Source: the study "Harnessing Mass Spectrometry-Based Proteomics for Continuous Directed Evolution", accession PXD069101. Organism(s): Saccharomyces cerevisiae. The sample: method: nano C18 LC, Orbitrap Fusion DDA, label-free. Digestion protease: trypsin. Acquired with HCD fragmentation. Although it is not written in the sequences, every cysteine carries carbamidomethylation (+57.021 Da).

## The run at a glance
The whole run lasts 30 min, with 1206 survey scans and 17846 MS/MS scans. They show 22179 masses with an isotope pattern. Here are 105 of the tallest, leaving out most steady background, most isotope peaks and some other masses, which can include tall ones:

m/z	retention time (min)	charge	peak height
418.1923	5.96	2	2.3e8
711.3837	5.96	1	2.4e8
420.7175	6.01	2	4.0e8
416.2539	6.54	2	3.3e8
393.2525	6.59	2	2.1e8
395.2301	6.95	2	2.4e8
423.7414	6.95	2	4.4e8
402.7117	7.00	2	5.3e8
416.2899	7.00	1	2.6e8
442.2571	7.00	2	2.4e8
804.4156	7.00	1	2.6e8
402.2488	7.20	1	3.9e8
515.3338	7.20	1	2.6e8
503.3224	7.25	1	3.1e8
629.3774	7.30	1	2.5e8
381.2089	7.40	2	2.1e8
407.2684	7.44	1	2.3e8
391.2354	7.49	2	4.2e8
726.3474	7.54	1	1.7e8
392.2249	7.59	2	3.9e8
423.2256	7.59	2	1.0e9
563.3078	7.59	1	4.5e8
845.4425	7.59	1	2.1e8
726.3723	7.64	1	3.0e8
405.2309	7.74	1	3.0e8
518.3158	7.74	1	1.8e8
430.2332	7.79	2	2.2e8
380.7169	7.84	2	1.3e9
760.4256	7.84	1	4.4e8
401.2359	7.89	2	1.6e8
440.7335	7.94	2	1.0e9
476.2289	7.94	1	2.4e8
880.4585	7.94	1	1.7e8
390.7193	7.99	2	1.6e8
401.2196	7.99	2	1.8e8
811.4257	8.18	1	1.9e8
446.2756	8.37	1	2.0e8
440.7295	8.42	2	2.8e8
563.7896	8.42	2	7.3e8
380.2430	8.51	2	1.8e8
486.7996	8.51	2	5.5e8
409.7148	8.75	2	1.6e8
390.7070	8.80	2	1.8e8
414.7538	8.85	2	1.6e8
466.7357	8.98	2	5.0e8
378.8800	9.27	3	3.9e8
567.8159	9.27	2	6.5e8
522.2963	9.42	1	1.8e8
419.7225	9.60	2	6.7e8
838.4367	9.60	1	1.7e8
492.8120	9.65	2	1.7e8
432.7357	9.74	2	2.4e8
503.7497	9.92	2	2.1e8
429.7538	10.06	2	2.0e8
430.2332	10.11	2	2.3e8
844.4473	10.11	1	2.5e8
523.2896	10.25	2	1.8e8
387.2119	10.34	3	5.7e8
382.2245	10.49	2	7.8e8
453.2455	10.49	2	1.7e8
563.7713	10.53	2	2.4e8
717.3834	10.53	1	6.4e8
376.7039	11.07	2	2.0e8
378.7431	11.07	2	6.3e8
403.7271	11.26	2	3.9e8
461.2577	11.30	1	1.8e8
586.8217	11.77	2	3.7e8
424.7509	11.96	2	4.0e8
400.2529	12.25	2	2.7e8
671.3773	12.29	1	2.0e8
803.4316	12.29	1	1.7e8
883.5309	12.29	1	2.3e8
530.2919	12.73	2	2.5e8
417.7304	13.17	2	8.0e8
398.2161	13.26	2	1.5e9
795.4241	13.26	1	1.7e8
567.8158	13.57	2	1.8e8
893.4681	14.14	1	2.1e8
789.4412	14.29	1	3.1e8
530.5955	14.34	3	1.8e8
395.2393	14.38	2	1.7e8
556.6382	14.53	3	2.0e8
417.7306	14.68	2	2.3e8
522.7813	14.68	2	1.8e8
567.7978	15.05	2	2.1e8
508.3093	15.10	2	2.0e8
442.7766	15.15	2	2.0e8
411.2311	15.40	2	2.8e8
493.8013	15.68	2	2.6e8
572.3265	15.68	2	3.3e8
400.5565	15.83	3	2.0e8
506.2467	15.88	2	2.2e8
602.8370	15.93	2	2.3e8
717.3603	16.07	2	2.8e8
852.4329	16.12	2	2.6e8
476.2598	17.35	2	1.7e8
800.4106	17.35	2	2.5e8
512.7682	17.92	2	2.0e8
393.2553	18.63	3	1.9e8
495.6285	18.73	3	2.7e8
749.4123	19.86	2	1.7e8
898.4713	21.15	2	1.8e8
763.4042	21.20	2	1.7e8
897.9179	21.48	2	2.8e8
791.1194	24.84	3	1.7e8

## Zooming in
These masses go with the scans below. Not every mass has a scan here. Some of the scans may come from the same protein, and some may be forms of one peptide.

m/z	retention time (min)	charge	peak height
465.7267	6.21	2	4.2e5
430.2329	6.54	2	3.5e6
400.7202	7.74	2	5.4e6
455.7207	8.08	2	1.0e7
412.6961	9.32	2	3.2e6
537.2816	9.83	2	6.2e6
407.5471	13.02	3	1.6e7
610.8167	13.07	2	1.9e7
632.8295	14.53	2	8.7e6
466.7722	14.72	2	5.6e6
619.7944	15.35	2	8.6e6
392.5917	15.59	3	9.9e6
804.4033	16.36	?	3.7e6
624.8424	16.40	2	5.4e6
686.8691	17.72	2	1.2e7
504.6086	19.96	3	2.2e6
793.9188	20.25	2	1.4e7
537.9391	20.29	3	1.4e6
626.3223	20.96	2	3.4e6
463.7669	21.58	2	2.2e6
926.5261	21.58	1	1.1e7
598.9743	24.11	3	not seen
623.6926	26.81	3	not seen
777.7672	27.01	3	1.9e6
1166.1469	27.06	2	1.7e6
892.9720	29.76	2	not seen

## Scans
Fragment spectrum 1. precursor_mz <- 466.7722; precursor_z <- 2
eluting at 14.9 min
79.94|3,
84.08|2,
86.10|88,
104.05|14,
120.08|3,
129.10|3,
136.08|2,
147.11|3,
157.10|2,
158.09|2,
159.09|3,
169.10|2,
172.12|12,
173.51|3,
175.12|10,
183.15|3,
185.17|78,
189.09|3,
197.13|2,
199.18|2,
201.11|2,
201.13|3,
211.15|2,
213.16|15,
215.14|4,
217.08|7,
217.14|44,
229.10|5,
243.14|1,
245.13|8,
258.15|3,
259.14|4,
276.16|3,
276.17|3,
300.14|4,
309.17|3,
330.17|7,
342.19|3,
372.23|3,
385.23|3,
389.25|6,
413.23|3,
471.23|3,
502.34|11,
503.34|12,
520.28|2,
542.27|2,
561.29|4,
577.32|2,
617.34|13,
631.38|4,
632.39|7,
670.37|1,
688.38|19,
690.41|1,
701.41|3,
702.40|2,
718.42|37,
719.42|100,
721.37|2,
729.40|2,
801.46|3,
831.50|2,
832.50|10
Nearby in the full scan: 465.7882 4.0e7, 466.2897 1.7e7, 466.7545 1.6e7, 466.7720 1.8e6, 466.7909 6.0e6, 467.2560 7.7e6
Hits:
1. ELITSLEK, 60%
From: Glycine dehydrogenase (decarboxylating), mitochondrial (GCV2, P49095), if the peptide is right
What each peak is:
79.94|3 ?,
84.08|2 immonium K-NH3,
86.10|88 immonium L/I,
104.05|14 ?,
120.08|3 ?,
129.10|3 y1-H2O,
136.08|2 ?,
147.11|3 y1,
157.10|2 ?,
158.09|2 ?,
159.09|3 ?,
169.10|2 ?,
172.12|12 ?,
173.51|3 ?,
175.12|10 ?,
183.15|3 ?,
185.17|78 ?,
189.09|3 ?,
197.13|2 ?,
199.18|2 ?,
201.11|2 ?,
201.13|3 ?,
211.15|2 ?,
213.16|15 ?,
215.14|4 a2,
217.08|7 ?,
217.14|44 ?,
229.10|5 ?,
243.14|1 b2,
245.13|8 ?,
258.15|3 y2-H2O,
259.14|4 ?,
276.16|3 y2,
276.17|3 ?,
300.14|4 ?,
309.17|3 ?,
330.17|7 ?,
342.19|3 ?,
372.23|3 ?,
385.23|3 ?,
389.25|6 ?,
413.23|3 ?,
471.23|3 ?,
502.34|11 ?,
503.34|12 ?,
520.28|2 ?,
542.27|2 ?,
561.29|4 ?,
577.32|2 y5,
617.34|13 ?,
631.38|4 ?,
632.39|7 ?,
670.37|1 ?,
688.38|19 ?,
690.41|1 y6,
701.41|3 ?,
702.40|2 ?,
718.42|37 ?,
719.42|100 ?,
721.37|2 ?,
729.40|2 ?,
801.46|3 ?,
831.50|2 ?,
832.50|10 ?

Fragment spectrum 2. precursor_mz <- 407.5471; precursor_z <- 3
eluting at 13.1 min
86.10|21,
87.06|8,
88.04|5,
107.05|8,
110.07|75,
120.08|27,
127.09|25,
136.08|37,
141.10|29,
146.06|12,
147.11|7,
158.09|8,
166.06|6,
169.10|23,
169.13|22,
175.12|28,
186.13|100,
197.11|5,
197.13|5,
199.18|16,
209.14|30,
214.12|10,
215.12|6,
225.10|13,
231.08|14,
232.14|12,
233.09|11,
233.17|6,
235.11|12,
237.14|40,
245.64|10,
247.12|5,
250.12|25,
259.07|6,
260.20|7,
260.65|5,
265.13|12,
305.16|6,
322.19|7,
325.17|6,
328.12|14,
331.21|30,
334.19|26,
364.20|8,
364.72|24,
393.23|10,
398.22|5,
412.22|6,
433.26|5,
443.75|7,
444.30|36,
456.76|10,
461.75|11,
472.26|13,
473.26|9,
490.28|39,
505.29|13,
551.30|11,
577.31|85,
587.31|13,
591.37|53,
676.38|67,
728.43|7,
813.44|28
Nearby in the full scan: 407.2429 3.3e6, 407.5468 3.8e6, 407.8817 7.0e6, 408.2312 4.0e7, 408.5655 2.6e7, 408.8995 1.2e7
Hits:
1. NYGASHFIVGR, 99%
From: Sulfate adenylyltransferase (MET3, P08536)
What each peak is:
86.10|21 immonium L/I,
87.06|8 a1,
88.04|5 ?,
107.05|8 ?,
110.07|75 immonium H,
120.08|27 immonium F,
127.09|25 ?,
136.08|37 immonium Y,
141.10|29 ?,
146.06|12 ?,
147.11|7 ?,
158.09|8 y1-NH3,
166.06|6 ?,
169.10|23 ?,
169.13|22 ?,
175.12|28 y1,
186.13|100 ?,
197.11|5 ?,
197.13|5 ?,
199.18|16 ?,
209.14|30 ?,
214.12|10 ?,
215.12|6 y2-NH3,
225.10|13 ?,
231.08|14 ?,
232.14|12 y2,
233.09|11 ?,
233.17|6 ?,
235.11|12 ?,
237.14|40 ?,
245.64|10 ?,
247.12|5 ?,
250.12|25 a2,
259.07|6 ?,
260.20|7 ?,
260.65|5 ?,
265.13|12 ?,
305.16|6 ?,
322.19|7 ?,
325.17|6 ?,
328.12|14 ?,
331.21|30 y3,
334.19|26 ?,
364.20|8 ?,
364.72|24 y6^2+,
393.23|10 ?,
398.22|5 int(HFI),
412.22|6 ?,
433.26|5 ?,
443.75|7 y8^2+,
444.30|36 y4,
456.76|10 ?,
461.75|11 ?,
472.26|13 y9^2+,
473.26|9 ?,
490.28|39 ?,
505.29|13 ?,
551.30|11 ?,
577.31|85 ?,
587.31|13 ?,
591.37|53 y5,
676.38|67 ?,
728.43|7 y6,
813.44|28 ?

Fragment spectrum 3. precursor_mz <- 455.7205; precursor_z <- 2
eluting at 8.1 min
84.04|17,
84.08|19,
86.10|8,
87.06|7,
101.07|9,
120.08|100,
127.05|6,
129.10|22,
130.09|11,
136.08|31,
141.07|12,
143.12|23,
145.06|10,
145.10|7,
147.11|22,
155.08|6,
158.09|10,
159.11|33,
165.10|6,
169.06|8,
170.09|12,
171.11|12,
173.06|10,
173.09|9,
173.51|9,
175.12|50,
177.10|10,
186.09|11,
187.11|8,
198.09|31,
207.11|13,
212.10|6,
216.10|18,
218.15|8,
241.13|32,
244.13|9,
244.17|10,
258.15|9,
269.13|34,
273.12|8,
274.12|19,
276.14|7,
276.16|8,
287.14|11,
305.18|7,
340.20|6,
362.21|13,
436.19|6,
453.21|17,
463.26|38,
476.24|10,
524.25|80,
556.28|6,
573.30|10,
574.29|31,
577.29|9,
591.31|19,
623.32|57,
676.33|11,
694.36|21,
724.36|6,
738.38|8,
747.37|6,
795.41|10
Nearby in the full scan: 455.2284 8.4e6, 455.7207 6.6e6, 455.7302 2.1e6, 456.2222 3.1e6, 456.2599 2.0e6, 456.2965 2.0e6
Hits:
1. YAADSVER, 75%
From: NADPH-dependent methylglyoxal reductase GRE2 (GRE2, Q12068), if the peptide is right
What each peak is:
84.04|17 immonium E-H2O,
84.08|19 ?,
86.10|8 ?,
87.06|7 ?,
101.07|9 ?,
120.08|100 ?,
127.05|6 ?,
129.10|22 ?,
130.09|11 ?,
136.08|31 immonium Y,
141.07|12 ?,
143.12|23 ?,
145.06|10 ?,
145.10|7 ?,
147.11|22 ?,
155.08|6 ?,
158.09|10 y1-NH3,
159.11|33 ?,
165.10|6 ?,
169.06|8 ?,
170.09|12 ?,
171.11|12 ?,
173.06|10 ?,
173.09|9 ?,
173.51|9 ?,
175.12|50 y1,
177.10|10 ?,
186.09|11 ?,
187.11|8 ?,
198.09|31 ?,
207.11|13 a2,
212.10|6 ?,
216.10|18 ?,
218.15|8 ?,
241.13|32 ?,
244.13|9 ?,
244.17|10 ?,
258.15|9 ?,
269.13|34 ?,
273.12|8 ?,
274.12|19 ?,
276.14|7 ?,
276.16|8 ?,
287.14|11 y2-NH3,
305.18|7 ?,
340.20|6 ?,
362.21|13 ?,
436.19|6 ?,
453.21|17 ?,
463.26|38 ?,
476.24|10 ?,
524.25|80 ?,
556.28|6 ?,
573.30|10 ?,
574.29|31 ?,
577.29|9 ?,
591.31|19 ?,
623.32|57 ?,
676.33|11 y6,
694.36|21 ?,
724.36|6 ?,
738.38|8 ?,
747.37|6 y7,
795.41|10 ?

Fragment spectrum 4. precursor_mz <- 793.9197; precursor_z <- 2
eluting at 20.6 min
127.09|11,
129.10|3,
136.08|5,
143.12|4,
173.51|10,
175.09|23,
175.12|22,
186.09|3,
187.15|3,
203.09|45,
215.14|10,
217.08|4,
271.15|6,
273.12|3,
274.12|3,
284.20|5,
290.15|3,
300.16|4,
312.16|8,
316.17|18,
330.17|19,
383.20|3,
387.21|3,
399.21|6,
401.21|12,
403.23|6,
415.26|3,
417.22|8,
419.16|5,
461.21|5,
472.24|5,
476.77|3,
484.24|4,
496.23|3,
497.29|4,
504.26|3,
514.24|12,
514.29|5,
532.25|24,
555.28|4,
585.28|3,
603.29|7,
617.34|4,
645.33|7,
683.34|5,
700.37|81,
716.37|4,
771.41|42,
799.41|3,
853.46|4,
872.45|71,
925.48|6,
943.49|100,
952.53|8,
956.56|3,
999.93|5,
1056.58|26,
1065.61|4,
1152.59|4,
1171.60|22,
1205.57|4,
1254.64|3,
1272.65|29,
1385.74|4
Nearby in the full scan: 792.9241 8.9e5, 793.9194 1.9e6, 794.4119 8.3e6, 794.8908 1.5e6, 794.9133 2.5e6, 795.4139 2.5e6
Hits: unidentified

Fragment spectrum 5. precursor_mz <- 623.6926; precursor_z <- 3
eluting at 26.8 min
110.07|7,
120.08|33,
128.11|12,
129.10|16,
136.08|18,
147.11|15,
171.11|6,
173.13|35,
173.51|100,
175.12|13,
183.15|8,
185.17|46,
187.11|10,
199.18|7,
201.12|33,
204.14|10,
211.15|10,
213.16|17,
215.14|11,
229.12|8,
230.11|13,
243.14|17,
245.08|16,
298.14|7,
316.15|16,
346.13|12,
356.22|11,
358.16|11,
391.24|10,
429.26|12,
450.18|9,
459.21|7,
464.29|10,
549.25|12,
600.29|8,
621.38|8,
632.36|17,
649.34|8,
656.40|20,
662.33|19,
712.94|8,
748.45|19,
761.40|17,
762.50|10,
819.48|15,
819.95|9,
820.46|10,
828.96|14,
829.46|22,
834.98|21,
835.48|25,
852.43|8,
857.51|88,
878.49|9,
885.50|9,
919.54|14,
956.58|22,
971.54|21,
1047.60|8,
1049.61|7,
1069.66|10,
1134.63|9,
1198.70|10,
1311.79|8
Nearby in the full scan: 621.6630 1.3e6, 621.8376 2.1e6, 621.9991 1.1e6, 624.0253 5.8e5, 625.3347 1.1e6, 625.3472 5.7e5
Hits:
1. VTDEILELVPKPNVFR, 99%
From: Poly(A) polymerase (PAP1, P29468)
What each peak is:
110.07|7 ?,
120.08|33 immonium F,
128.11|12 ?,
129.10|16 ?,
136.08|18 ?,
147.11|15 ?,
171.11|6 ?,
173.13|35 a2,
173.51|100 ?,
175.12|13 y1,
183.15|8 ?,
185.17|46 ?,
187.11|10 ?,
199.18|7 ?,
201.12|33 b2,
204.14|10 ?,
211.15|10 ?,
213.16|17 ?,
215.14|11 ?,
229.12|8 ?,
230.11|13 ?,
243.14|17 ?,
245.08|16 ?,
298.14|7 b3-H2O,
316.15|16 b3,
346.13|12 int(TDE),
356.22|11 int(EIL),
358.16|11 int(DEI),
391.24|10 ?,
429.26|12 y7^2+,
450.18|9 ?,
459.21|7 int(TDEI),
464.29|10 ?,
549.25|12 ?,
600.29|8 ?,
621.38|8 ?,
632.36|17 y5,
649.34|8 ?,
656.40|20 y11^2+,
662.33|19 ?,
712.94|8 y12^2+,
748.45|19 ?,
761.40|17 ?,
762.50|10 ?,
819.48|15 ?,
819.95|9 ?,
820.46|10 ?,
828.96|14 ?,
829.46|22 ?,
834.98|21 y14^2+,
835.48|25 y14^2+ M+1,
852.43|8 ?,
857.51|88 y7,
878.49|9 ?,
885.50|9 y15^2+,
919.54|14 ?,
956.58|22 y8,
971.54|21 ?,
1047.60|8 ?,
1049.61|7 ?,
1069.66|10 y9,
1134.63|9 ?,
1198.70|10 y10,
1311.79|8 y11

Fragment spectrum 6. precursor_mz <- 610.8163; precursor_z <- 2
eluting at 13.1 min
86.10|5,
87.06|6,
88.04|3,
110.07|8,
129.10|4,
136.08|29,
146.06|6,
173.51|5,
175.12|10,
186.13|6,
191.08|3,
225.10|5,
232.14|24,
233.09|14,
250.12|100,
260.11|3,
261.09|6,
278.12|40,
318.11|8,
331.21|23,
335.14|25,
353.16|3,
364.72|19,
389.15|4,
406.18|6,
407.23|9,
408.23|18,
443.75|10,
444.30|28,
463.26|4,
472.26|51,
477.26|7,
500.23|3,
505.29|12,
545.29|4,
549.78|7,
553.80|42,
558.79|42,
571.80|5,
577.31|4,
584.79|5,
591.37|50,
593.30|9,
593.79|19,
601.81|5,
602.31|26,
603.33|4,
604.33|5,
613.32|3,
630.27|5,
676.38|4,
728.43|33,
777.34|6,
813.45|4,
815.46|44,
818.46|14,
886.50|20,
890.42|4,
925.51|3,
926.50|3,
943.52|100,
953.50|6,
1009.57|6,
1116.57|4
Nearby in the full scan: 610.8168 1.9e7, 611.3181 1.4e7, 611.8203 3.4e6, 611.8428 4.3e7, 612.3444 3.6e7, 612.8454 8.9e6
Same neutral mass as scan 2, in a different charge state and at about the same time. The peaks in common include scan 2's y2, y3, y4, y5, y6, y6^2+, y8^2+ and y9^2+.
Hits:
1. NYGASHFIVGR, 99%
From: Sulfate adenylyltransferase (MET3, P08536)
What each peak is:
86.10|5 immonium L/I,
87.06|6 a1,
88.04|3 ?,
110.07|8 immonium H,
129.10|4 ?,
136.08|29 immonium Y,
146.06|6 ?,
173.51|5 ?,
175.12|10 y1,
186.13|6 ?,
191.08|3 ?,
225.10|5 int(SH),
232.14|24 y2,
233.09|14 ?,
250.12|100 a2,
260.11|3 b2-H2O,
261.09|6 b2-NH3,
278.12|40 b2,
318.11|8 b3-NH3,
331.21|23 y3,
335.14|25 b3,
353.16|3 int(GASH),
364.72|19 y6^2+,
389.15|4 b4-NH3,
406.18|6 b4,
407.23|9 ?,
408.23|18 y7^2+,
443.75|10 y8^2+,
444.30|28 y4,
463.26|4 y9-H2O^2+,
472.26|51 y9^2+,
477.26|7 ?,
500.23|3 ?,
505.29|12 ?,
545.29|4 y10-NH3^2+,
549.78|7 ?,
553.80|42 y10^2+,
558.79|42 ?,
571.80|5 ?,
577.31|4 ?,
584.79|5 ?,
591.37|50 y5,
593.30|9 ?,
593.79|19 ?,
601.81|5 precursor-H2O^2+,
602.31|26 precursor-NH3^2+,
603.33|4 ?,
604.33|5 ?,
613.32|3 ?,
630.27|5 b6,
676.38|4 ?,
728.43|33 y6,
777.34|6 b7,
813.45|4 ?,
815.46|44 y7,
818.46|14 ?,
886.50|20 y8,
890.42|4 b8,
925.51|3 y9-H2O,
926.50|3 y9-NH3,
943.52|100 y9,
953.50|6 ?,
1009.57|6 ?,
1116.57|4 ?

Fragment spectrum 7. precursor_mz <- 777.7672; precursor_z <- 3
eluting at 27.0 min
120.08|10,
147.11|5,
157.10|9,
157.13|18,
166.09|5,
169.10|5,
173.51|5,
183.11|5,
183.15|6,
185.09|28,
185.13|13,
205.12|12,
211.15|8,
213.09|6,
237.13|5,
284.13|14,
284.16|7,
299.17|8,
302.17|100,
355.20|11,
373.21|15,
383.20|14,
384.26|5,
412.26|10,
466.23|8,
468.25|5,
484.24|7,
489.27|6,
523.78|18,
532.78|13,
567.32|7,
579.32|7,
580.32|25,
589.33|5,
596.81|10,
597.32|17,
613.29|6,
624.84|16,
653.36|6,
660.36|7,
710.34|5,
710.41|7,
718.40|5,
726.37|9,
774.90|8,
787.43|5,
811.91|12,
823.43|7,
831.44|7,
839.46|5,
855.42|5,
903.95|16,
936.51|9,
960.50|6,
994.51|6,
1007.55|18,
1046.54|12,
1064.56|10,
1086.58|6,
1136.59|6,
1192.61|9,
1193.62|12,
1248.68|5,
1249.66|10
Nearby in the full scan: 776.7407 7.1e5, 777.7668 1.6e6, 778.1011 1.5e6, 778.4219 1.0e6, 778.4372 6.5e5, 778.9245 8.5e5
Hits:
1. ALPDAVTIIEPKEEEPILAPSV, 90%
From: Small ribosomal subunit protein uS3 (RPS3, P05750)
What each peak is:
120.08|10 ?,
147.11|5 ?,
157.10|9 ?,
157.13|18 a2,
166.09|5 ?,
169.10|5 ?,
173.51|5 ?,
183.11|5 ?,
183.15|6 ?,
185.09|28 ?,
185.13|13 b2,
205.12|12 y2,
211.15|8 ?,
213.09|6 ?,
237.13|5 ?,
284.13|14 int(PDA),
284.16|7 y3-H2O,
299.17|8 ?,
302.17|100 y3,
355.20|11 y4-H2O,
373.21|15 y4,
383.20|14 int(PDAV),
384.26|5 ?,
412.26|10 ?,
466.23|8 ?,
468.25|5 b5,
484.24|7 int(EPKE),
489.27|6 ?,
523.78|18 ?,
532.78|13 ?,
567.32|7 b6,
579.32|7 ?,
580.32|25 ?,
589.33|5 ?,
596.81|10 ?,
597.32|17 ?,
613.29|6 int(PKEEE),
624.84|16 ?,
653.36|6 ?,
660.36|7 ?,
710.34|5 int(PKEEEP),
710.41|7 ?,
718.40|5 ?,
726.37|9 ?,
774.90|8 ?,
787.43|5 ?,
811.91|12 ?,
823.43|7 ?,
831.44|7 ?,
839.46|5 ?,
855.42|5 ?,
903.95|16 ?,
936.51|9 y9-H2O,
960.50|6 ?,
994.51|6 ?,
1007.55|18 ?,
1046.54|12 ?,
1064.56|10 ?,
1086.58|6 ?,
1136.59|6 ?,
1192.61|9 ?,
1193.62|12 ?,
1248.68|5 ?,
1249.66|10 ?

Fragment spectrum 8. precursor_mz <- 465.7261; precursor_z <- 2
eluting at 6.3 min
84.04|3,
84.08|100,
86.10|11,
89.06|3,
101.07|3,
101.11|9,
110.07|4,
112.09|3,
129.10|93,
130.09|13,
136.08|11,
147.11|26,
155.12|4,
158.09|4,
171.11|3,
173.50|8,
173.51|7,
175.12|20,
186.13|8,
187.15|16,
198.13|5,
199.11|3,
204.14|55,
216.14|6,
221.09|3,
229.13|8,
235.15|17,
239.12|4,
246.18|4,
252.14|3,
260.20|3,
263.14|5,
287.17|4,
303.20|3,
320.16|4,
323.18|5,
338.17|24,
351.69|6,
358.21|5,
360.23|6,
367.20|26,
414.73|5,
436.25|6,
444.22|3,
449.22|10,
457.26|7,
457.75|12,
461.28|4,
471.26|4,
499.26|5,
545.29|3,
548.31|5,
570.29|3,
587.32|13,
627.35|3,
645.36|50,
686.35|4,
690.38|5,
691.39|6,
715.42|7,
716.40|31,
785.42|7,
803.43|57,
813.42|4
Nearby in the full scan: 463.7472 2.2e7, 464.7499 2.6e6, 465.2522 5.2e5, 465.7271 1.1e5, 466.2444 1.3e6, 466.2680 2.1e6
Hits:
1. GAGAEAGNQR, 60%
From: Sugar utilization regulatory protein IMP2 (IMP2', P32351), if the peptide is right
What each peak is:
84.04|3 immonium E-H2O,
84.08|100 ?,
86.10|11 ?,
89.06|3 ?,
101.07|3 a2,
101.11|9 ?,
110.07|4 ?,
112.09|3 immonium R-NH3,
129.10|93 ?,
130.09|13 ?,
136.08|11 ?,
147.11|26 ?,
155.12|4 ?,
158.09|4 a3,
171.11|3 ?,
173.50|8 ?,
173.51|7 ?,
175.12|20 y1,
186.13|8 ?,
187.15|16 ?,
198.13|5 ?,
199.11|3 ?,
204.14|55 ?,
216.14|6 ?,
221.09|3 ?,
229.13|8 ?,
235.15|17 ?,
239.12|4 b4-H2O,
246.18|4 ?,
252.14|3 ?,
260.20|3 ?,
263.14|5 ?,
287.17|4 ?,
303.20|3 ?,
320.16|4 ?,
323.18|5 ?,
338.17|24 ?,
351.69|6 ?,
358.21|5 ?,
360.23|6 ?,
367.20|26 ?,
414.73|5 ?,
436.25|6 ?,
444.22|3 ?,
449.22|10 ?,
457.26|7 ?,
457.75|12 ?,
461.28|4 ?,
471.26|4 ?,
499.26|5 ?,
545.29|3 y5,
548.31|5 ?,
570.29|3 ?,
587.32|13 ?,
627.35|3 ?,
645.36|50 ?,
686.35|4 ?,
690.38|5 ?,
691.39|6 ?,
715.42|7 ?,
716.40|31 ?,
785.42|7 ?,
803.43|57 ?,
813.42|4 ?

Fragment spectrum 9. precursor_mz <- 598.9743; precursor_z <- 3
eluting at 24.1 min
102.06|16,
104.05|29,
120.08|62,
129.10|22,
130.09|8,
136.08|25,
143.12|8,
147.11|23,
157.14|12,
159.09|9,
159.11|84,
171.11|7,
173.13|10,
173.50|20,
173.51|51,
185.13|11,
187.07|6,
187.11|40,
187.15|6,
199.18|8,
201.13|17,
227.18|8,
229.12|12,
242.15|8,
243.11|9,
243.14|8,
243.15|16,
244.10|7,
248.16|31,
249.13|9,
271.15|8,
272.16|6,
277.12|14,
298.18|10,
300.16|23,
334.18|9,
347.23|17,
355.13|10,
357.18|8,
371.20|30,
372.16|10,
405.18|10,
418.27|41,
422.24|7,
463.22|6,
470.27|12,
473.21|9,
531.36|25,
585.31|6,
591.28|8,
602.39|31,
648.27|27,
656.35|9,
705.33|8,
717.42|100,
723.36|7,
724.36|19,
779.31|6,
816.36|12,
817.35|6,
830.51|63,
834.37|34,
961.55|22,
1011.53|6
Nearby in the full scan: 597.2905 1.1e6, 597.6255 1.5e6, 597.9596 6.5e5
Hits:
1. SVFEQNEMIDAIAVTK, 99%
From: Large ribosomal subunit protein uL3 (RPL3, P14126)
What each peak is:
102.06|16 immonium E,
104.05|29 immonium M,
120.08|62 immonium F,
129.10|22 y1-H2O,
130.09|8 y1-NH3,
136.08|25 ?,
143.12|8 int(AV-CO),
147.11|23 y1,
157.14|12 int(AI-CO),
159.09|9 ?,
159.11|84 a2,
171.11|7 int(AV),
173.13|10 ?,
173.50|20 ?,
173.51|51 ?,
185.13|11 int(AI),
187.07|6 int(DA),
187.11|40 b2,
187.15|6 ?,
199.18|8 ?,
201.13|17 y4-NH3^2+,
227.18|8 ?,
229.12|12 int(ID),
242.15|8 ?,
243.11|9 int(QN),
243.14|8 ?,
243.15|16 ?,
244.10|7 int(NE),
248.16|31 y2,
249.13|9 int(FE-CO),
271.15|8 ?,
272.16|6 int(AVT),
277.12|14 int(FE),
298.18|10 ?,
300.16|23 int(IDA),
334.18|9 b3,
347.23|17 y3,
355.13|10 ?,
357.18|8 ?,
371.20|30 int(DAIA),
372.16|10 int(EQN),
405.18|10 int(FEQ),
418.27|41 y4,
422.24|7 ?,
463.22|6 b4,
470.27|12 ?,
473.21|9 ?,
531.36|25 y5,
585.31|6 ?,
591.28|8 b5,
602.39|31 y6,
648.27|27 ?,
656.35|9 ?,
705.33|8 b6,
717.42|100 y7,
723.36|7 ?,
724.36|19 ?,
779.31|6 ?,
816.36|12 b7-H2O,
817.35|6 b7-NH3,
830.51|63 y8,
834.37|34 b7,
961.55|22 y9,
1011.53|6 ?

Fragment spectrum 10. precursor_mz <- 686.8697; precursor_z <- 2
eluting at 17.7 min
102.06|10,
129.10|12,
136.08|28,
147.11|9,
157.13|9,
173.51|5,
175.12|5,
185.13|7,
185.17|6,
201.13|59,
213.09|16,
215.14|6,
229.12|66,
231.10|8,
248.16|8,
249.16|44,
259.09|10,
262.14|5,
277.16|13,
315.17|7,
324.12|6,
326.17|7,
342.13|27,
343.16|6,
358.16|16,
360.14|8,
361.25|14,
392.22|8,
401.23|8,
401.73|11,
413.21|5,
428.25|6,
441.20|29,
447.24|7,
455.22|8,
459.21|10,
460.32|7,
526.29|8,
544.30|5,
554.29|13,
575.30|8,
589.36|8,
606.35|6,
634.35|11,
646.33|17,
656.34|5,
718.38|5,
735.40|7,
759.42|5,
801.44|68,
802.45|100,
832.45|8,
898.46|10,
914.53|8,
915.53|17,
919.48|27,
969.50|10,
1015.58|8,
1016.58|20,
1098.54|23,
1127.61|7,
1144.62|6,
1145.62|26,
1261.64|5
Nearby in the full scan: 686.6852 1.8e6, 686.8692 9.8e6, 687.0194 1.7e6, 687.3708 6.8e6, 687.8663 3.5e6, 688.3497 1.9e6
Hits:
1. VEETLPDEVLTK, 99%
From: Flavoprotein-like protein YCP4 (YCP4, P25349)
What each peak is:
102.06|10 immonium E,
129.10|12 y1-H2O,
136.08|28 ?,
147.11|9 y1,
157.13|9 ?,
173.51|5 ?,
175.12|5 ?,
185.13|7 ?,
185.17|6 ?,
201.13|59 a2,
213.09|16 ?,
215.14|6 ?,
229.12|66 b2,
231.10|8 ?,
248.16|8 y2,
249.16|44 ?,
259.09|10 ?,
262.14|5 ?,
277.16|13 ?,
315.17|7 ?,
324.12|6 int(PDE-H2O),
326.17|7 int(LPD),
342.13|27 int(PDE),
343.16|6 ?,
358.16|16 b3,
360.14|8 int(EET),
361.25|14 y3,
392.22|8 y7-H2O^2+,
401.23|8 y7^2+,
401.73|11 ?,
413.21|5 ?,
428.25|6 ?,
441.20|29 b4-H2O,
447.24|7 ?,
455.22|8 int(LPDE),
459.21|10 b4,
460.32|7 y4,
526.29|8 ?,
544.30|5 ?,
554.29|13 b5-H2O,
575.30|8 ?,
589.36|8 y5,
606.35|6 ?,
634.35|11 ?,
646.33|17 ?,
656.34|5 ?,
718.38|5 ?,
735.40|7 ?,
759.42|5 ?,
801.44|68 y7,
802.45|100 ?,
832.45|8 ?,
898.46|10 ?,
914.53|8 y8,
915.53|17 ?,
919.48|27 ?,
969.50|10 ?,
1015.58|8 y9,
1016.58|20 ?,
1098.54|23 ?,
1127.61|7 ?,
1144.62|6 y10,
1145.62|26 ?,
1261.64|5 ?

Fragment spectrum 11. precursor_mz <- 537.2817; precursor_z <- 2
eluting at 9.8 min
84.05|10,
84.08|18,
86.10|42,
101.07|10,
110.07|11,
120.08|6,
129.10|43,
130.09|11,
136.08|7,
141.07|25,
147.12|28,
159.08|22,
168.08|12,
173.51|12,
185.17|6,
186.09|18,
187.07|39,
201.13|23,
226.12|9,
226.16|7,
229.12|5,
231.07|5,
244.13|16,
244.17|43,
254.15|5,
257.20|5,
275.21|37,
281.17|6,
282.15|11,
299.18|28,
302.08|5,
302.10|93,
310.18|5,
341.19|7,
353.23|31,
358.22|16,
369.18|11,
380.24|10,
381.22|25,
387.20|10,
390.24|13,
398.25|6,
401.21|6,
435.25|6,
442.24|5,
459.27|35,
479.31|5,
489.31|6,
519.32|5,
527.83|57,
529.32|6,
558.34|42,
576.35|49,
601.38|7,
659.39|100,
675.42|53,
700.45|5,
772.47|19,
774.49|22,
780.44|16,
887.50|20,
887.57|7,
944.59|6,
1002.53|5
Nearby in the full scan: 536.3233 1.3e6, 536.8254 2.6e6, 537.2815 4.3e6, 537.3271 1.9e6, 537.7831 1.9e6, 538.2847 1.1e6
Hits:
1. ADDLTVTNPK, 99%
From: Enolase 1 (ENO1, P00924)
What each peak is:
84.05|10 ?,
84.08|18 immonium K-NH3,
86.10|42 immonium L/I,
101.07|10 ?,
110.07|11 ?,
120.08|6 ?,
129.10|43 y1-H2O,
130.09|11 y1-NH3,
136.08|7 ?,
141.07|25 ?,
147.12|28 y1,
159.08|22 a2,
168.08|12 ?,
173.51|12 ?,
185.17|6 ?,
186.09|18 ?,
187.07|39 b2,
201.13|23 int(TV),
226.12|9 ?,
226.16|7 y2-H2O,
229.12|5 int(DL),
231.07|5 int(DD),
244.13|16 ?,
244.17|43 y2,
254.15|5 ?,
257.20|5 ?,
275.21|37 ?,
281.17|6 ?,
282.15|11 ?,
299.18|28 ?,
302.08|5 ?,
302.10|93 b3,
310.18|5 ?,
341.19|7 y3-NH3,
353.23|31 ?,
358.22|16 y3,
369.18|11 ?,
380.24|10 ?,
381.22|25 ?,
387.20|10 ?,
390.24|13 ?,
398.25|6 ?,
401.21|6 ?,
435.25|6 y8-H2O^2+,
442.24|5 y4-NH3,
459.27|35 y4,
479.31|5 ?,
489.31|6 ?,
519.32|5 ?,
527.83|57 ?,
529.32|6 ?,
558.34|42 y5,
576.35|49 ?,
601.38|7 ?,
659.39|100 y6,
675.42|53 ?,
700.45|5 ?,
772.47|19 y7,
774.49|22 ?,
780.44|16 ?,
887.50|20 y8,
887.57|7 ?,
944.59|6 ?,
1002.53|5 y9

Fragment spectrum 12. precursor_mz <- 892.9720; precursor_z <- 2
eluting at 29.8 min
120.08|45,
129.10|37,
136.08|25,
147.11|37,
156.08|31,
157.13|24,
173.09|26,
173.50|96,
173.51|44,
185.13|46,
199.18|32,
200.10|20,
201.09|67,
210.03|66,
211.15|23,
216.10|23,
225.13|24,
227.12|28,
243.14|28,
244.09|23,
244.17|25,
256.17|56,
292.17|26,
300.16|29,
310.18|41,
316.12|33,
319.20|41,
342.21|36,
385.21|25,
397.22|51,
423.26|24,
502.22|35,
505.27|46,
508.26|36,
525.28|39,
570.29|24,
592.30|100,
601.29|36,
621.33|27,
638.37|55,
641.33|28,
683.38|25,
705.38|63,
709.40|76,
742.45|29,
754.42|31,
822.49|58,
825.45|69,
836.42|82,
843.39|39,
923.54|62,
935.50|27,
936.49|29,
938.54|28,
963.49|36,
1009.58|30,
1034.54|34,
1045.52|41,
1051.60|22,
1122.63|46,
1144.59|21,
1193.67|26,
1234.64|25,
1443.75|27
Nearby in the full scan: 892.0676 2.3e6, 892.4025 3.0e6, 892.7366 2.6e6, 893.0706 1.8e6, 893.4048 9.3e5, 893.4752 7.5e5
Hits:
1. LLDPTTVSYIFCISR, 90%
From: Proteasome subunit alpha type-1 (SCL1, P21243)
What each peak is:
120.08|45 immonium F,
129.10|37 ?,
136.08|25 immonium Y,
147.11|37 ?,
156.08|31 ?,
157.13|24 ?,
173.09|26 ?,
173.50|96 ?,
173.51|44 ?,
185.13|46 ?,
199.18|32 a2,
200.10|20 ?,
201.09|67 ?,
210.03|66 ?,
211.15|23 ?,
216.10|23 ?,
225.13|24 ?,
227.12|28 ?,
243.14|28 ?,
244.09|23 ?,
244.17|25 ?,
256.17|56 ?,
292.17|26 ?,
300.16|29 ?,
310.18|41 ?,
316.12|33 ?,
319.20|41 ?,
342.21|36 b3,
385.21|25 ?,
397.22|51 ?,
423.26|24 ?,
502.22|35 ?,
505.27|46 ?,
508.26|36 ?,
525.28|39 ?,
570.29|24 ?,
592.30|100 ?,
601.29|36 ?,
621.33|27 ?,
638.37|55 ?,
641.33|28 ?,
683.38|25 ?,
705.38|63 ?,
709.40|76 ?,
742.45|29 ?,
754.42|31 ?,
822.49|58 ?,
825.45|69 ?,
836.42|82 y14^2+,
843.39|39 ?,
923.54|62 ?,
935.50|27 ?,
936.49|29 ?,
938.54|28 ?,
963.49|36 ?,
1009.58|30 ?,
1034.54|34 ?,
1045.52|41 y8,
1051.60|22 ?,
1122.63|46 ?,
1144.59|21 y9,
1193.67|26 ?,
1234.64|25 ?,
1443.75|27 y12

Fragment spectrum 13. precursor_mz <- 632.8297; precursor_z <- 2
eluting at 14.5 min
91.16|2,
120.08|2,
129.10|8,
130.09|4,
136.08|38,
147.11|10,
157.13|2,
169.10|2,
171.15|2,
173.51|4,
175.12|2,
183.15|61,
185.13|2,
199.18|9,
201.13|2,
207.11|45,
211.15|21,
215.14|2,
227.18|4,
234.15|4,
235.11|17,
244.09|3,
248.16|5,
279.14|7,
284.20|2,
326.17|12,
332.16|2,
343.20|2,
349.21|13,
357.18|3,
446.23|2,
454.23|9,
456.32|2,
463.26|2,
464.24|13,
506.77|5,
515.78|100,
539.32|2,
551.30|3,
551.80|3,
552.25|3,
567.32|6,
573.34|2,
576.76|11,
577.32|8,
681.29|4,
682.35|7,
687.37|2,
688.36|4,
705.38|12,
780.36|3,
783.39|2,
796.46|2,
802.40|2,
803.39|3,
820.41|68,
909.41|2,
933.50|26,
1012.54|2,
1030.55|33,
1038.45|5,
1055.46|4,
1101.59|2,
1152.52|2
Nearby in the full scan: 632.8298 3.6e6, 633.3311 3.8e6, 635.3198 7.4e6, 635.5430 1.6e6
Hits:
1. YAPIDQIDTTK, 99%
From: Sulfate adenylyltransferase (MET3, P08536)
What each peak is:
91.16|2 ?,
120.08|2 ?,
129.10|8 y1-H2O,
130.09|4 y1-NH3,
136.08|38 immonium Y,
147.11|10 y1,
157.13|2 ?,
169.10|2 int(AP),
171.15|2 ?,
173.51|4 ?,
175.12|2 ?,
183.15|61 int(PI-CO),
185.13|2 ?,
199.18|9 ?,
201.13|2 ?,
207.11|45 a2,
211.15|21 int(PI),
215.14|2 ?,
227.18|4 ?,
234.15|4 ?,
235.11|17 b2,
244.09|3 int(DQ),
248.16|5 y2,
279.14|7 ?,
284.20|2 ?,
326.17|12 int(PID),
332.16|2 b3,
343.20|2 ?,
349.21|13 y3,
357.18|3 int(IDQ),
446.23|2 y4-H2O,
454.23|9 int(PIDQ),
456.32|2 ?,
463.26|2 ?,
464.24|13 y4,
506.77|5 y9-H2O^2+,
515.78|100 y9^2+,
539.32|2 ?,
551.30|3 y10^2+,
551.80|3 y10^2+ M+1,
552.25|3 ?,
567.32|6 int(PIDQI),
573.34|2 ?,
576.76|11 ?,
577.32|8 y5,
681.29|4 ?,
682.35|7 int(PIDQID),
687.37|2 y6-H2O,
688.36|4 y6-NH3,
705.38|12 y6,
780.36|3 ?,
783.39|2 ?,
796.46|2 ?,
802.40|2 y7-H2O,
803.39|3 y7-NH3,
820.41|68 y7,
909.41|2 ?,
933.50|26 y8,
1012.54|2 y9-H2O,
1030.55|33 y9,
1038.45|5 ?,
1055.46|4 ?,
1101.59|2 y10,
1152.52|2 ?

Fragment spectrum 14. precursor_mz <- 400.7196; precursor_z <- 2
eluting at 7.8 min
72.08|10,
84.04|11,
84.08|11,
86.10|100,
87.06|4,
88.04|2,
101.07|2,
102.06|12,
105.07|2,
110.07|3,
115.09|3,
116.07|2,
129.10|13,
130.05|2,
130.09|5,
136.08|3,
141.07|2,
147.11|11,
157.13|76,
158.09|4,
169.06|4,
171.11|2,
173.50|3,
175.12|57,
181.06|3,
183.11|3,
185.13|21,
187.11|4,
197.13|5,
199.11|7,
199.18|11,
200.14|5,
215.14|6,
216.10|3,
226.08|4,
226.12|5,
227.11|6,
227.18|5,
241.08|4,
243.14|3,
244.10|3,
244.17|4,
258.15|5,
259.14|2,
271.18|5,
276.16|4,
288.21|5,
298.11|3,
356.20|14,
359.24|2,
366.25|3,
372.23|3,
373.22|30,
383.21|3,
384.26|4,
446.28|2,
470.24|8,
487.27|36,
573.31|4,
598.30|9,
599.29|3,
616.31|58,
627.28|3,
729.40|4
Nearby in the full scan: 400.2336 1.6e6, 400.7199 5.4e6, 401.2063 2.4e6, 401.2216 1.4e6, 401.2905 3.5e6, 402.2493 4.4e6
Hits:
1. ALENPTR, 99%
From: Phosphoglycerate kinase (PGK1, P00560)
What each peak is:
72.08|10 ?,
84.04|11 immonium E-H2O,
84.08|11 ?,
86.10|100 immonium L/I,
87.06|4 immonium N,
88.04|2 ?,
101.07|2 ?,
102.06|12 immonium E,
105.07|2 ?,
110.07|3 ?,
115.09|3 ?,
116.07|2 ?,
129.10|13 ?,
130.05|2 ?,
130.09|5 ?,
136.08|3 ?,
141.07|2 ?,
147.11|11 ?,
157.13|76 a2,
158.09|4 y1-NH3,
169.06|4 ?,
171.11|2 int(PT-CO),
173.50|3 ?,
175.12|57 y1,
181.06|3 ?,
183.11|3 ?,
185.13|21 b2,
187.11|4 ?,
197.13|5 ?,
199.11|7 int(PT),
199.18|11 ?,
200.14|5 ?,
215.14|6 int(LE-CO),
216.10|3 int(EN-CO),
226.08|4 int(EN-H2O),
226.12|5 ?,
227.11|6 ?,
227.18|5 ?,
241.08|4 ?,
243.14|3 int(LE),
244.10|3 int(EN),
244.17|4 ?,
258.15|5 ?,
259.14|2 y2-NH3,
271.18|5 ?,
276.16|4 ?,
288.21|5 ?,
298.11|3 ?,
356.20|14 y3-NH3,
359.24|2 ?,
366.25|3 ?,
372.23|3 ?,
373.22|30 y3,
383.21|3 ?,
384.26|4 ?,
446.28|2 ?,
470.24|8 y4-NH3,
487.27|36 y4,
573.31|4 ?,
598.30|9 y5-H2O,
599.29|3 y5-NH3,
616.31|58 y5,
627.28|3 ?,
729.40|4 y6

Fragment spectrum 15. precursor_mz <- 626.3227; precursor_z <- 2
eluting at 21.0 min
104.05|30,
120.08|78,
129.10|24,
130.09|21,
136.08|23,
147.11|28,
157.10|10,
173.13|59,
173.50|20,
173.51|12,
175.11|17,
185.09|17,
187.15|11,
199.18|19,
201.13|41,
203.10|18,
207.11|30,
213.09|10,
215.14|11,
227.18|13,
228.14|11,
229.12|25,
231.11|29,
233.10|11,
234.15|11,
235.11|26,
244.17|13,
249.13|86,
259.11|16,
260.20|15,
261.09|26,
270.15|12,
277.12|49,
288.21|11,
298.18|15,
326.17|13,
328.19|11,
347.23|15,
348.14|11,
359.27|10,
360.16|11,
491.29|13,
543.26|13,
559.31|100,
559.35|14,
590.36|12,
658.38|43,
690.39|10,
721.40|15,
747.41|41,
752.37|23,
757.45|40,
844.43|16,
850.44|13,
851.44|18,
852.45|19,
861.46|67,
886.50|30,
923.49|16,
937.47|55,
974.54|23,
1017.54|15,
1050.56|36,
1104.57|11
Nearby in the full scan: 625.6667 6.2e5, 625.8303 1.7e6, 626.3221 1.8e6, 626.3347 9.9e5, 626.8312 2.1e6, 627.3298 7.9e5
Hits:
1. FSMEVVPDISK, 99%
From: NADPH-dependent methylglyoxal reductase GRE2 (GRE2, Q12068)
What each peak is:
104.05|30 immonium M,
120.08|78 immonium F,
129.10|24 y1-H2O,
130.09|21 y1-NH3,
136.08|23 ?,
147.11|28 y1,
157.10|10 ?,
173.13|59 ?,
173.50|20 ?,
173.51|12 ?,
175.11|17 ?,
185.09|17 ?,
187.15|11 ?,
199.18|19 ?,
201.13|41 ?,
203.10|18 ?,
207.11|30 a2,
213.09|10 ?,
215.14|11 ?,
227.18|13 ?,
228.14|11 ?,
229.12|25 ?,
231.11|29 ?,
233.10|11 ?,
234.15|11 y2,
235.11|26 b2,
244.17|13 ?,
249.13|86 ?,
259.11|16 ?,
260.20|15 ?,
261.09|26 ?,
270.15|12 ?,
277.12|49 ?,
288.21|11 ?,
298.18|15 ?,
326.17|13 int(PDI),
328.19|11 int(EVV),
347.23|15 y3,
348.14|11 b3-H2O,
359.27|10 ?,
360.16|11 int(MEV),
491.29|13 ?,
543.26|13 ?,
559.31|100 y5,
559.35|14 ?,
590.36|12 ?,
658.38|43 y6,
690.39|10 ?,
721.40|15 ?,
747.41|41 ?,
752.37|23 ?,
757.45|40 y7,
844.43|16 ?,
850.44|13 ?,
851.44|18 ?,
852.45|19 ?,
861.46|67 ?,
886.50|30 y8,
923.49|16 ?,
937.47|55 ?,
974.54|23 ?,
1017.54|15 y9,
1050.56|36 ?,
1104.57|11 y10

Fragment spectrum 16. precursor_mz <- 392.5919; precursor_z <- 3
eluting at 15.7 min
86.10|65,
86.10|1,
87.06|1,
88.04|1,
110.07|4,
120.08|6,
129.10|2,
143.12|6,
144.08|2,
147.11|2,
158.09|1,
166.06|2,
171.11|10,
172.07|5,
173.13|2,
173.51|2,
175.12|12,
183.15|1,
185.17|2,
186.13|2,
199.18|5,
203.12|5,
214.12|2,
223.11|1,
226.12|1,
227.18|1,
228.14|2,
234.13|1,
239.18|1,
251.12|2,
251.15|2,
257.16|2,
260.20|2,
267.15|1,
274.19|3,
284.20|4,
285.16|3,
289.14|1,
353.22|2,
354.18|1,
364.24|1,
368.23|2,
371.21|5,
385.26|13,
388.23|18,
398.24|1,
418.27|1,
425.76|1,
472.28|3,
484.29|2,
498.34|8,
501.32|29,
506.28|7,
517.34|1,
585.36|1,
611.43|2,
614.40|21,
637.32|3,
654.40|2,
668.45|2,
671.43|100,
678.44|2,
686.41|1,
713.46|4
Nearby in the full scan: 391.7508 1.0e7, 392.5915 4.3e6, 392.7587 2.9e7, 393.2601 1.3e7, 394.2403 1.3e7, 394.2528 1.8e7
Hits:
1. VLIHPVVGLTK, 65%
From: Sulfate adenylyltransferase (MET3, P08536), if the peptide is right
What each peak is:
86.10|65 immonium L/I,
86.10|1 ?,
87.06|1 ?,
88.04|1 ?,
110.07|4 immonium H,
120.08|6 ?,
129.10|2 y1-H2O,
143.12|6 ?,
144.08|2 ?,
147.11|2 y1,
158.09|1 ?,
166.06|2 ?,
171.11|10 ?,
172.07|5 ?,
173.13|2 ?,
173.51|2 ?,
175.12|12 ?,
183.15|1 ?,
185.17|2 a2,
186.13|2 ?,
199.18|5 ?,
203.12|5 ?,
214.12|2 ?,
223.11|1 ?,
226.12|1 ?,
227.18|1 ?,
228.14|2 ?,
234.13|1 ?,
239.18|1 ?,
251.12|2 ?,
251.15|2 ?,
257.16|2 ?,
260.20|2 ?,
267.15|1 ?,
274.19|3 ?,
284.20|4 ?,
285.16|3 ?,
289.14|1 ?,
353.22|2 int(PVVG),
354.18|1 ?,
364.24|1 int(LIH),
368.23|2 ?,
371.21|5 ?,
385.26|13 ?,
388.23|18 ?,
398.24|1 ?,
418.27|1 y4,
425.76|1 y8^2+,
472.28|3 ?,
484.29|2 ?,
498.34|8 ?,
501.32|29 ?,
506.28|7 ?,
517.34|1 y5,
585.36|1 ?,
611.43|2 ?,
614.40|21 ?,
637.32|3 ?,
654.40|2 ?,
668.45|2 ?,
671.43|100 ?,
678.44|2 ?,
686.41|1 ?,
713.46|4 y7

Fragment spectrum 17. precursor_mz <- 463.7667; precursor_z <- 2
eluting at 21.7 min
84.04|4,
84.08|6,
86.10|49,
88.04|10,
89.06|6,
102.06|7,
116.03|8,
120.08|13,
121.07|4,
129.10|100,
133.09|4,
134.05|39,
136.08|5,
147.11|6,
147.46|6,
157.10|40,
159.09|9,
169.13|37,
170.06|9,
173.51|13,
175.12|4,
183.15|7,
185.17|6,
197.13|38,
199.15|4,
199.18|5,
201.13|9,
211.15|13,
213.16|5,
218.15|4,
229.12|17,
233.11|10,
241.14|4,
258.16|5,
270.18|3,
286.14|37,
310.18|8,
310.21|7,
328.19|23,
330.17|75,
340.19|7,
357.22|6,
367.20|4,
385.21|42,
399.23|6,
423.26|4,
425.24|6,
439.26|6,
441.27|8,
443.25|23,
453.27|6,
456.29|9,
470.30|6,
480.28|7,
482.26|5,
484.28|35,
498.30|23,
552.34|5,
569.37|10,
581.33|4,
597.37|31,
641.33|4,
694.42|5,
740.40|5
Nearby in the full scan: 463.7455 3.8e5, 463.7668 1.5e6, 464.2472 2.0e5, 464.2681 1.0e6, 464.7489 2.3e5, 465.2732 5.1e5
Hits:
1. GVEVVLPVD, 99%
From: Phosphoglycerate kinase (PGK1, P00560)
What each peak is:
84.04|4 immonium E-H2O,
84.08|6 ?,
86.10|49 immonium L/I,
88.04|10 immonium D,
89.06|6 ?,
102.06|7 immonium E,
116.03|8 y1-H2O,
120.08|13 ?,
121.07|4 ?,
129.10|100 a2,
133.09|4 ?,
134.05|39 y1,
136.08|5 ?,
147.11|6 ?,
147.46|6 ?,
157.10|40 b2,
159.09|9 ?,
169.13|37 int(PV-CO),
170.06|9 ?,
173.51|13 ?,
175.12|4 ?,
183.15|7 int(LP-CO),
185.17|6 int(VL-CO),
197.13|38 int(PV),
199.15|4 int(VV),
199.18|5 ?,
201.13|9 int(VE-CO),
211.15|13 int(LP),
213.16|5 int(VL),
218.15|4 ?,
229.12|17 int(VE),
233.11|10 y2,
241.14|4 ?,
258.16|5 ?,
270.18|3 ?,
286.14|37 b3,
310.18|8 int(VEV-H2O),
310.21|7 int(VLP),
328.19|23 int(VEV),
330.17|75 y3,
340.19|7 ?,
357.22|6 a4,
367.20|4 b4-H2O,
385.21|42 b4,
399.23|6 ?,
423.26|4 ?,
425.24|6 y4-H2O,
439.26|6 ?,
441.27|8 int(EVVL),
443.25|23 y4,
453.27|6 ?,
456.29|9 a5,
470.30|6 ?,
480.28|7 ?,
482.26|5 ?,
484.28|35 b5,
498.30|23 ?,
552.34|5 ?,
569.37|10 a6,
581.33|4 ?,
597.37|31 b6,
641.33|4 ?,
694.42|5 b7,
740.40|5 ?

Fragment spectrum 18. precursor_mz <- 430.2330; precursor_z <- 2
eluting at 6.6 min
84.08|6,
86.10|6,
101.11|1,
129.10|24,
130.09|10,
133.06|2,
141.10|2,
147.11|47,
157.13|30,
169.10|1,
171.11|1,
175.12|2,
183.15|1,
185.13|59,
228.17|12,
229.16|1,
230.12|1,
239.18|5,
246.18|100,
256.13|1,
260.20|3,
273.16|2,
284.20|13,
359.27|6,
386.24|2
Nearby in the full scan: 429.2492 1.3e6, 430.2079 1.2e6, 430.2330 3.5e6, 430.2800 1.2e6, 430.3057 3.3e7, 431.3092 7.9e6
Hits: none found

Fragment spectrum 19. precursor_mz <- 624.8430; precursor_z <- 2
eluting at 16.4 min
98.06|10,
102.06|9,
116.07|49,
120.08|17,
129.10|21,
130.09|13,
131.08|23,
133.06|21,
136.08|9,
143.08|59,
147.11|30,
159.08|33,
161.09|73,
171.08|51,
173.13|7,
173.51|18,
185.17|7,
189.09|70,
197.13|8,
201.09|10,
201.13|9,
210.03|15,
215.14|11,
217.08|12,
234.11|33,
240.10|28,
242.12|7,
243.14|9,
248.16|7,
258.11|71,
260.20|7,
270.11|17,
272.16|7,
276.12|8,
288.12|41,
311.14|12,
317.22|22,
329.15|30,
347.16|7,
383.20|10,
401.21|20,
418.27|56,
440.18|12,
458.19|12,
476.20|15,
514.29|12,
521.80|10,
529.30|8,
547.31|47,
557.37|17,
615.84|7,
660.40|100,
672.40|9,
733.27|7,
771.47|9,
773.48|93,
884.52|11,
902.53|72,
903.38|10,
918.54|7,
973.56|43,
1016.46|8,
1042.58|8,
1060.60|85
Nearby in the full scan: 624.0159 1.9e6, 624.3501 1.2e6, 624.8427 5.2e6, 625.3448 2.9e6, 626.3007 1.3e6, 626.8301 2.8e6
Hits:
1. STSAEILETGIK, 99%
From: ATP synthase subunit beta, mitochondrial (ATP2, P00830)
What each peak is:
98.06|10 ?,
102.06|9 immonium E,
116.07|49 ?,
120.08|17 ?,
129.10|21 y1-H2O,
130.09|13 y1-NH3,
131.08|23 int(SA-CO),
133.06|21 ?,
136.08|9 ?,
143.08|59 ?,
147.11|30 y1,
159.08|33 int(SA),
161.09|73 a2,
171.08|51 b2-H2O,
173.13|7 ?,
173.51|18 ?,
185.17|7 ?,
189.09|70 b2,
197.13|8 ?,
201.09|10 int(AE),
201.13|9 ?,
210.03|15 ?,
215.14|11 int(EI-CO),
217.08|12 ?,
234.11|33 ?,
240.10|28 ?,
242.12|7 ?,
243.14|9 int(EI),
248.16|7 ?,
258.11|71 b3-H2O,
260.20|7 y2,
270.11|17 int(SAE-H2O),
272.16|7 int(TGI),
276.12|8 b3,
288.12|41 int(SAE),
311.14|12 ?,
317.22|22 y3,
329.15|30 b4-H2O,
347.16|7 b4,
383.20|10 ?,
401.21|20 int(SAEI),
418.27|56 y4,
440.18|12 ?,
458.19|12 b5-H2O,
476.20|15 b5,
514.29|12 ?,
521.80|10 y10-H2O^2+,
529.30|8 y5-H2O,
547.31|47 y5,
557.37|17 ?,
615.84|7 precursor-H2O^2+,
660.40|100 y6,
672.40|9 ?,
733.27|7 ?,
771.47|9 ?,
773.48|93 y7,
884.52|11 y8-H2O,
902.53|72 y8,
903.38|10 ?,
918.54|7 ?,
973.56|43 y9,
1016.46|8 ?,
1042.58|8 y10-H2O,
1060.60|85 y10

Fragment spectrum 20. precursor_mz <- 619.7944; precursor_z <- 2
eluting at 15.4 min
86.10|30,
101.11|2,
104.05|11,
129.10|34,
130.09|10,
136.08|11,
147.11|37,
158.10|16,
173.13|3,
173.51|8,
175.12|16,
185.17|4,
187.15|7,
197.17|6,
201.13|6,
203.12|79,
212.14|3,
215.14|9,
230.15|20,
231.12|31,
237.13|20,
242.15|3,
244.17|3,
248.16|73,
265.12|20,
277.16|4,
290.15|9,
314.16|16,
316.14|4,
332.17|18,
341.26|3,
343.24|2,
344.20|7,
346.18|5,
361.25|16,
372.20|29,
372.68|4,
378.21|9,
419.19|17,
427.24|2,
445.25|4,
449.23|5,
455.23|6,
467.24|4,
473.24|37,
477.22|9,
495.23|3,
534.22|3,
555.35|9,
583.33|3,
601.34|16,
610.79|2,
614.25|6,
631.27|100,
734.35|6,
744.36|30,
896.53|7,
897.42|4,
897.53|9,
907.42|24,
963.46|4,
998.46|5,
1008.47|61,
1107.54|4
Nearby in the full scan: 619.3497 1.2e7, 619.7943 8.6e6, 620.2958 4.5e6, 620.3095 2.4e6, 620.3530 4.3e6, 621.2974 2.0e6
Hits:
1. MVTYLPDEDR, 99%
From: Sulfate adenylyltransferase (MET3, P08536)
What each peak is:
86.10|30 immonium L/I,
101.11|2 ?,
104.05|11 immonium M,
129.10|34 ?,
130.09|10 ?,
136.08|11 immonium Y,
147.11|37 ?,
158.10|16 ?,
173.13|3 int(VT-CO),
173.51|8 ?,
175.12|16 y1,
185.17|4 ?,
187.15|7 ?,
197.17|6 ?,
201.13|6 int(VT),
203.12|79 a2,
212.14|3 ?,
215.14|9 ?,
230.15|20 ?,
231.12|31 b2,
237.13|20 int(TY-CO),
242.15|3 ?,
244.17|3 ?,
248.16|73 ?,
265.12|20 int(TY),
277.16|4 int(YL),
290.15|9 y2,
314.16|16 b3-H2O,
316.14|4 y5^2+,
332.17|18 b3,
341.26|3 ?,
343.24|2 ?,
344.20|7 ?,
346.18|5 ?,
361.25|16 ?,
372.20|29 ?,
372.68|4 y6^2+,
378.21|9 int(TYL),
419.19|17 y3,
427.24|2 ?,
445.25|4 ?,
449.23|5 ?,
455.23|6 ?,
467.24|4 a4,
473.24|37 ?,
477.22|9 b4-H2O,
495.23|3 b4,
534.22|3 y4,
555.35|9 ?,
583.33|3 ?,
601.34|16 ?,
610.79|2 precursor-H2O^2+,
614.25|6 y5-NH3,
631.27|100 y5,
734.35|6 ?,
744.36|30 y6,
896.53|7 ?,
897.42|4 ?,
897.53|9 ?,
907.42|24 y7,
963.46|4 ?,
998.46|5 ?,
1008.47|61 y8,
1107.54|4 y9

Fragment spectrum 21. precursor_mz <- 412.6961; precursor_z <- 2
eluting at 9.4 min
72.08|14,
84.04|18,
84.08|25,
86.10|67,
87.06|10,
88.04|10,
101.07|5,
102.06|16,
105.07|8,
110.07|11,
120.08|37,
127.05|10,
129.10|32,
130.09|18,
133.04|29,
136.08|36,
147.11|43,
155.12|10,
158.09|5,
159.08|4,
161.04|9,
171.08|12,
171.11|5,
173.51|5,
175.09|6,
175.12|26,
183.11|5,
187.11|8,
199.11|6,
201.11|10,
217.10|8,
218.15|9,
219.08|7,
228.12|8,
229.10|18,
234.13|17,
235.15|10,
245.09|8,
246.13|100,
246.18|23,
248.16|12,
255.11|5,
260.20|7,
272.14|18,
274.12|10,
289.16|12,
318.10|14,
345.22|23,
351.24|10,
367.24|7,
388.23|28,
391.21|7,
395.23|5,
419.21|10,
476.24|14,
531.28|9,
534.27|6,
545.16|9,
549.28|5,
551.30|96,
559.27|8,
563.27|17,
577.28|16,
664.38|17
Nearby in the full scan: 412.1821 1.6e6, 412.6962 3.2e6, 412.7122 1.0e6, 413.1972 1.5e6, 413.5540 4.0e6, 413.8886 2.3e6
Hits:
1. NFSDDVK, 95%
From: Methylenetetrahydrofolate dehydrogenase [NAD(+)] (MTD1, Q02046)
What each peak is:
72.08|14 immonium V,
84.04|18 ?,
84.08|25 immonium K-NH3,
86.10|67 ?,
87.06|10 a1,
88.04|10 immonium D,
101.07|5 ?,
102.06|16 ?,
105.07|8 ?,
110.07|11 ?,
120.08|37 immonium F,
127.05|10 ?,
129.10|32 y1-H2O,
130.09|18 y1-NH3,
133.04|29 ?,
136.08|36 ?,
147.11|43 y1,
155.12|10 ?,
158.09|5 ?,
159.08|4 ?,
161.04|9 ?,
171.08|12 ?,
171.11|5 ?,
173.51|5 ?,
175.09|6 ?,
175.12|26 ?,
183.11|5 ?,
187.11|8 ?,
199.11|6 ?,
201.11|10 ?,
217.10|8 ?,
218.15|9 ?,
219.08|7 ?,
228.12|8 ?,
229.10|18 ?,
234.13|17 a2,
235.15|10 ?,
245.09|8 b2-NH3,
246.13|100 ?,
246.18|23 y2,
248.16|12 ?,
255.11|5 ?,
260.20|7 ?,
272.14|18 ?,
274.12|10 ?,
289.16|12 ?,
318.10|14 ?,
345.22|23 ?,
351.24|10 ?,
367.24|7 ?,
388.23|28 ?,
391.21|7 ?,
395.23|5 ?,
419.21|10 ?,
476.24|14 y4,
531.28|9 ?,
534.27|6 ?,
545.16|9 ?,
549.28|5 ?,
551.30|96 ?,
559.27|8 ?,
563.27|17 y5,
577.28|16 ?,
664.38|17 ?

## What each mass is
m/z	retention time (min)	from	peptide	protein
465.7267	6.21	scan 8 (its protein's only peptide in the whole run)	GAGAEAGNQR (uncertain)	IMP2', if the peptide is right (rests on one peptide)
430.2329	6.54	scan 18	unlabelled	-
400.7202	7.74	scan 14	ALENPTR	PGK1
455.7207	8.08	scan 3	YAADSVER (uncertain)	GRE2, if the peptide is right
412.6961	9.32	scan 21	NFSDDVK	MTD1
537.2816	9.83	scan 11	ADDLTVTNPK	ENO1
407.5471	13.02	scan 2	NYGASHFIVGR	MET3
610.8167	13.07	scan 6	NYGASHFIVGR	MET3
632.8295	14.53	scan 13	YAPIDQIDTTK	MET3
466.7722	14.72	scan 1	ELITSLEK (uncertain)	GCV2, if the peptide is right
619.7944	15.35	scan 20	MVTYLPDEDR	MET3
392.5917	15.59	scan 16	VLIHPVVGLTK (uncertain)	MET3, if the peptide is right
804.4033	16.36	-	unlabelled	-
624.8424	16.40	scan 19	STSAEILETGIK	ATP2
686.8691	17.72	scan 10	VEETLPDEVLTK	YCP4
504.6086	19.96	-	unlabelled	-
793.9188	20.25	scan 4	unlabelled	-
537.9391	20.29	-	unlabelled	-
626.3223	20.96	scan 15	FSMEVVPDISK	GRE2
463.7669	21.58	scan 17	GVEVVLPVD	PGK1
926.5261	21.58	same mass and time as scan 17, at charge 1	GVEVVLPVD	PGK1
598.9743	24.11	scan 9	SVFEQNEMIDAIAVTK	RPL3
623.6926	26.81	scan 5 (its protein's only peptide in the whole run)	VTDEILELVPKPNVFR	PAP1 (rests on one peptide)
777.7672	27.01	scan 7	ALPDAVTIIEPKEEEPILAPSV	RPS3
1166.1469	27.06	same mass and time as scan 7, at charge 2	ALPDAVTIIEPKEEEPILAPSV	RPS3
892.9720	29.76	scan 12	LLDPTTVSYIFCISR	SCL1

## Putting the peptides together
- Scans 2, 6, 13 and 20: 3 peptides of Sulfate adenylyltransferase (MET3, P08536). These scans cover residues 280-290 and 330-350 of its 511 residues. Scan 16 may belong here too.
- Scans 14 and 17: 2 peptides of Phosphoglycerate kinase (PGK1, P00560). These scans cover residues 198-204 and 275-283 of its 416 residues.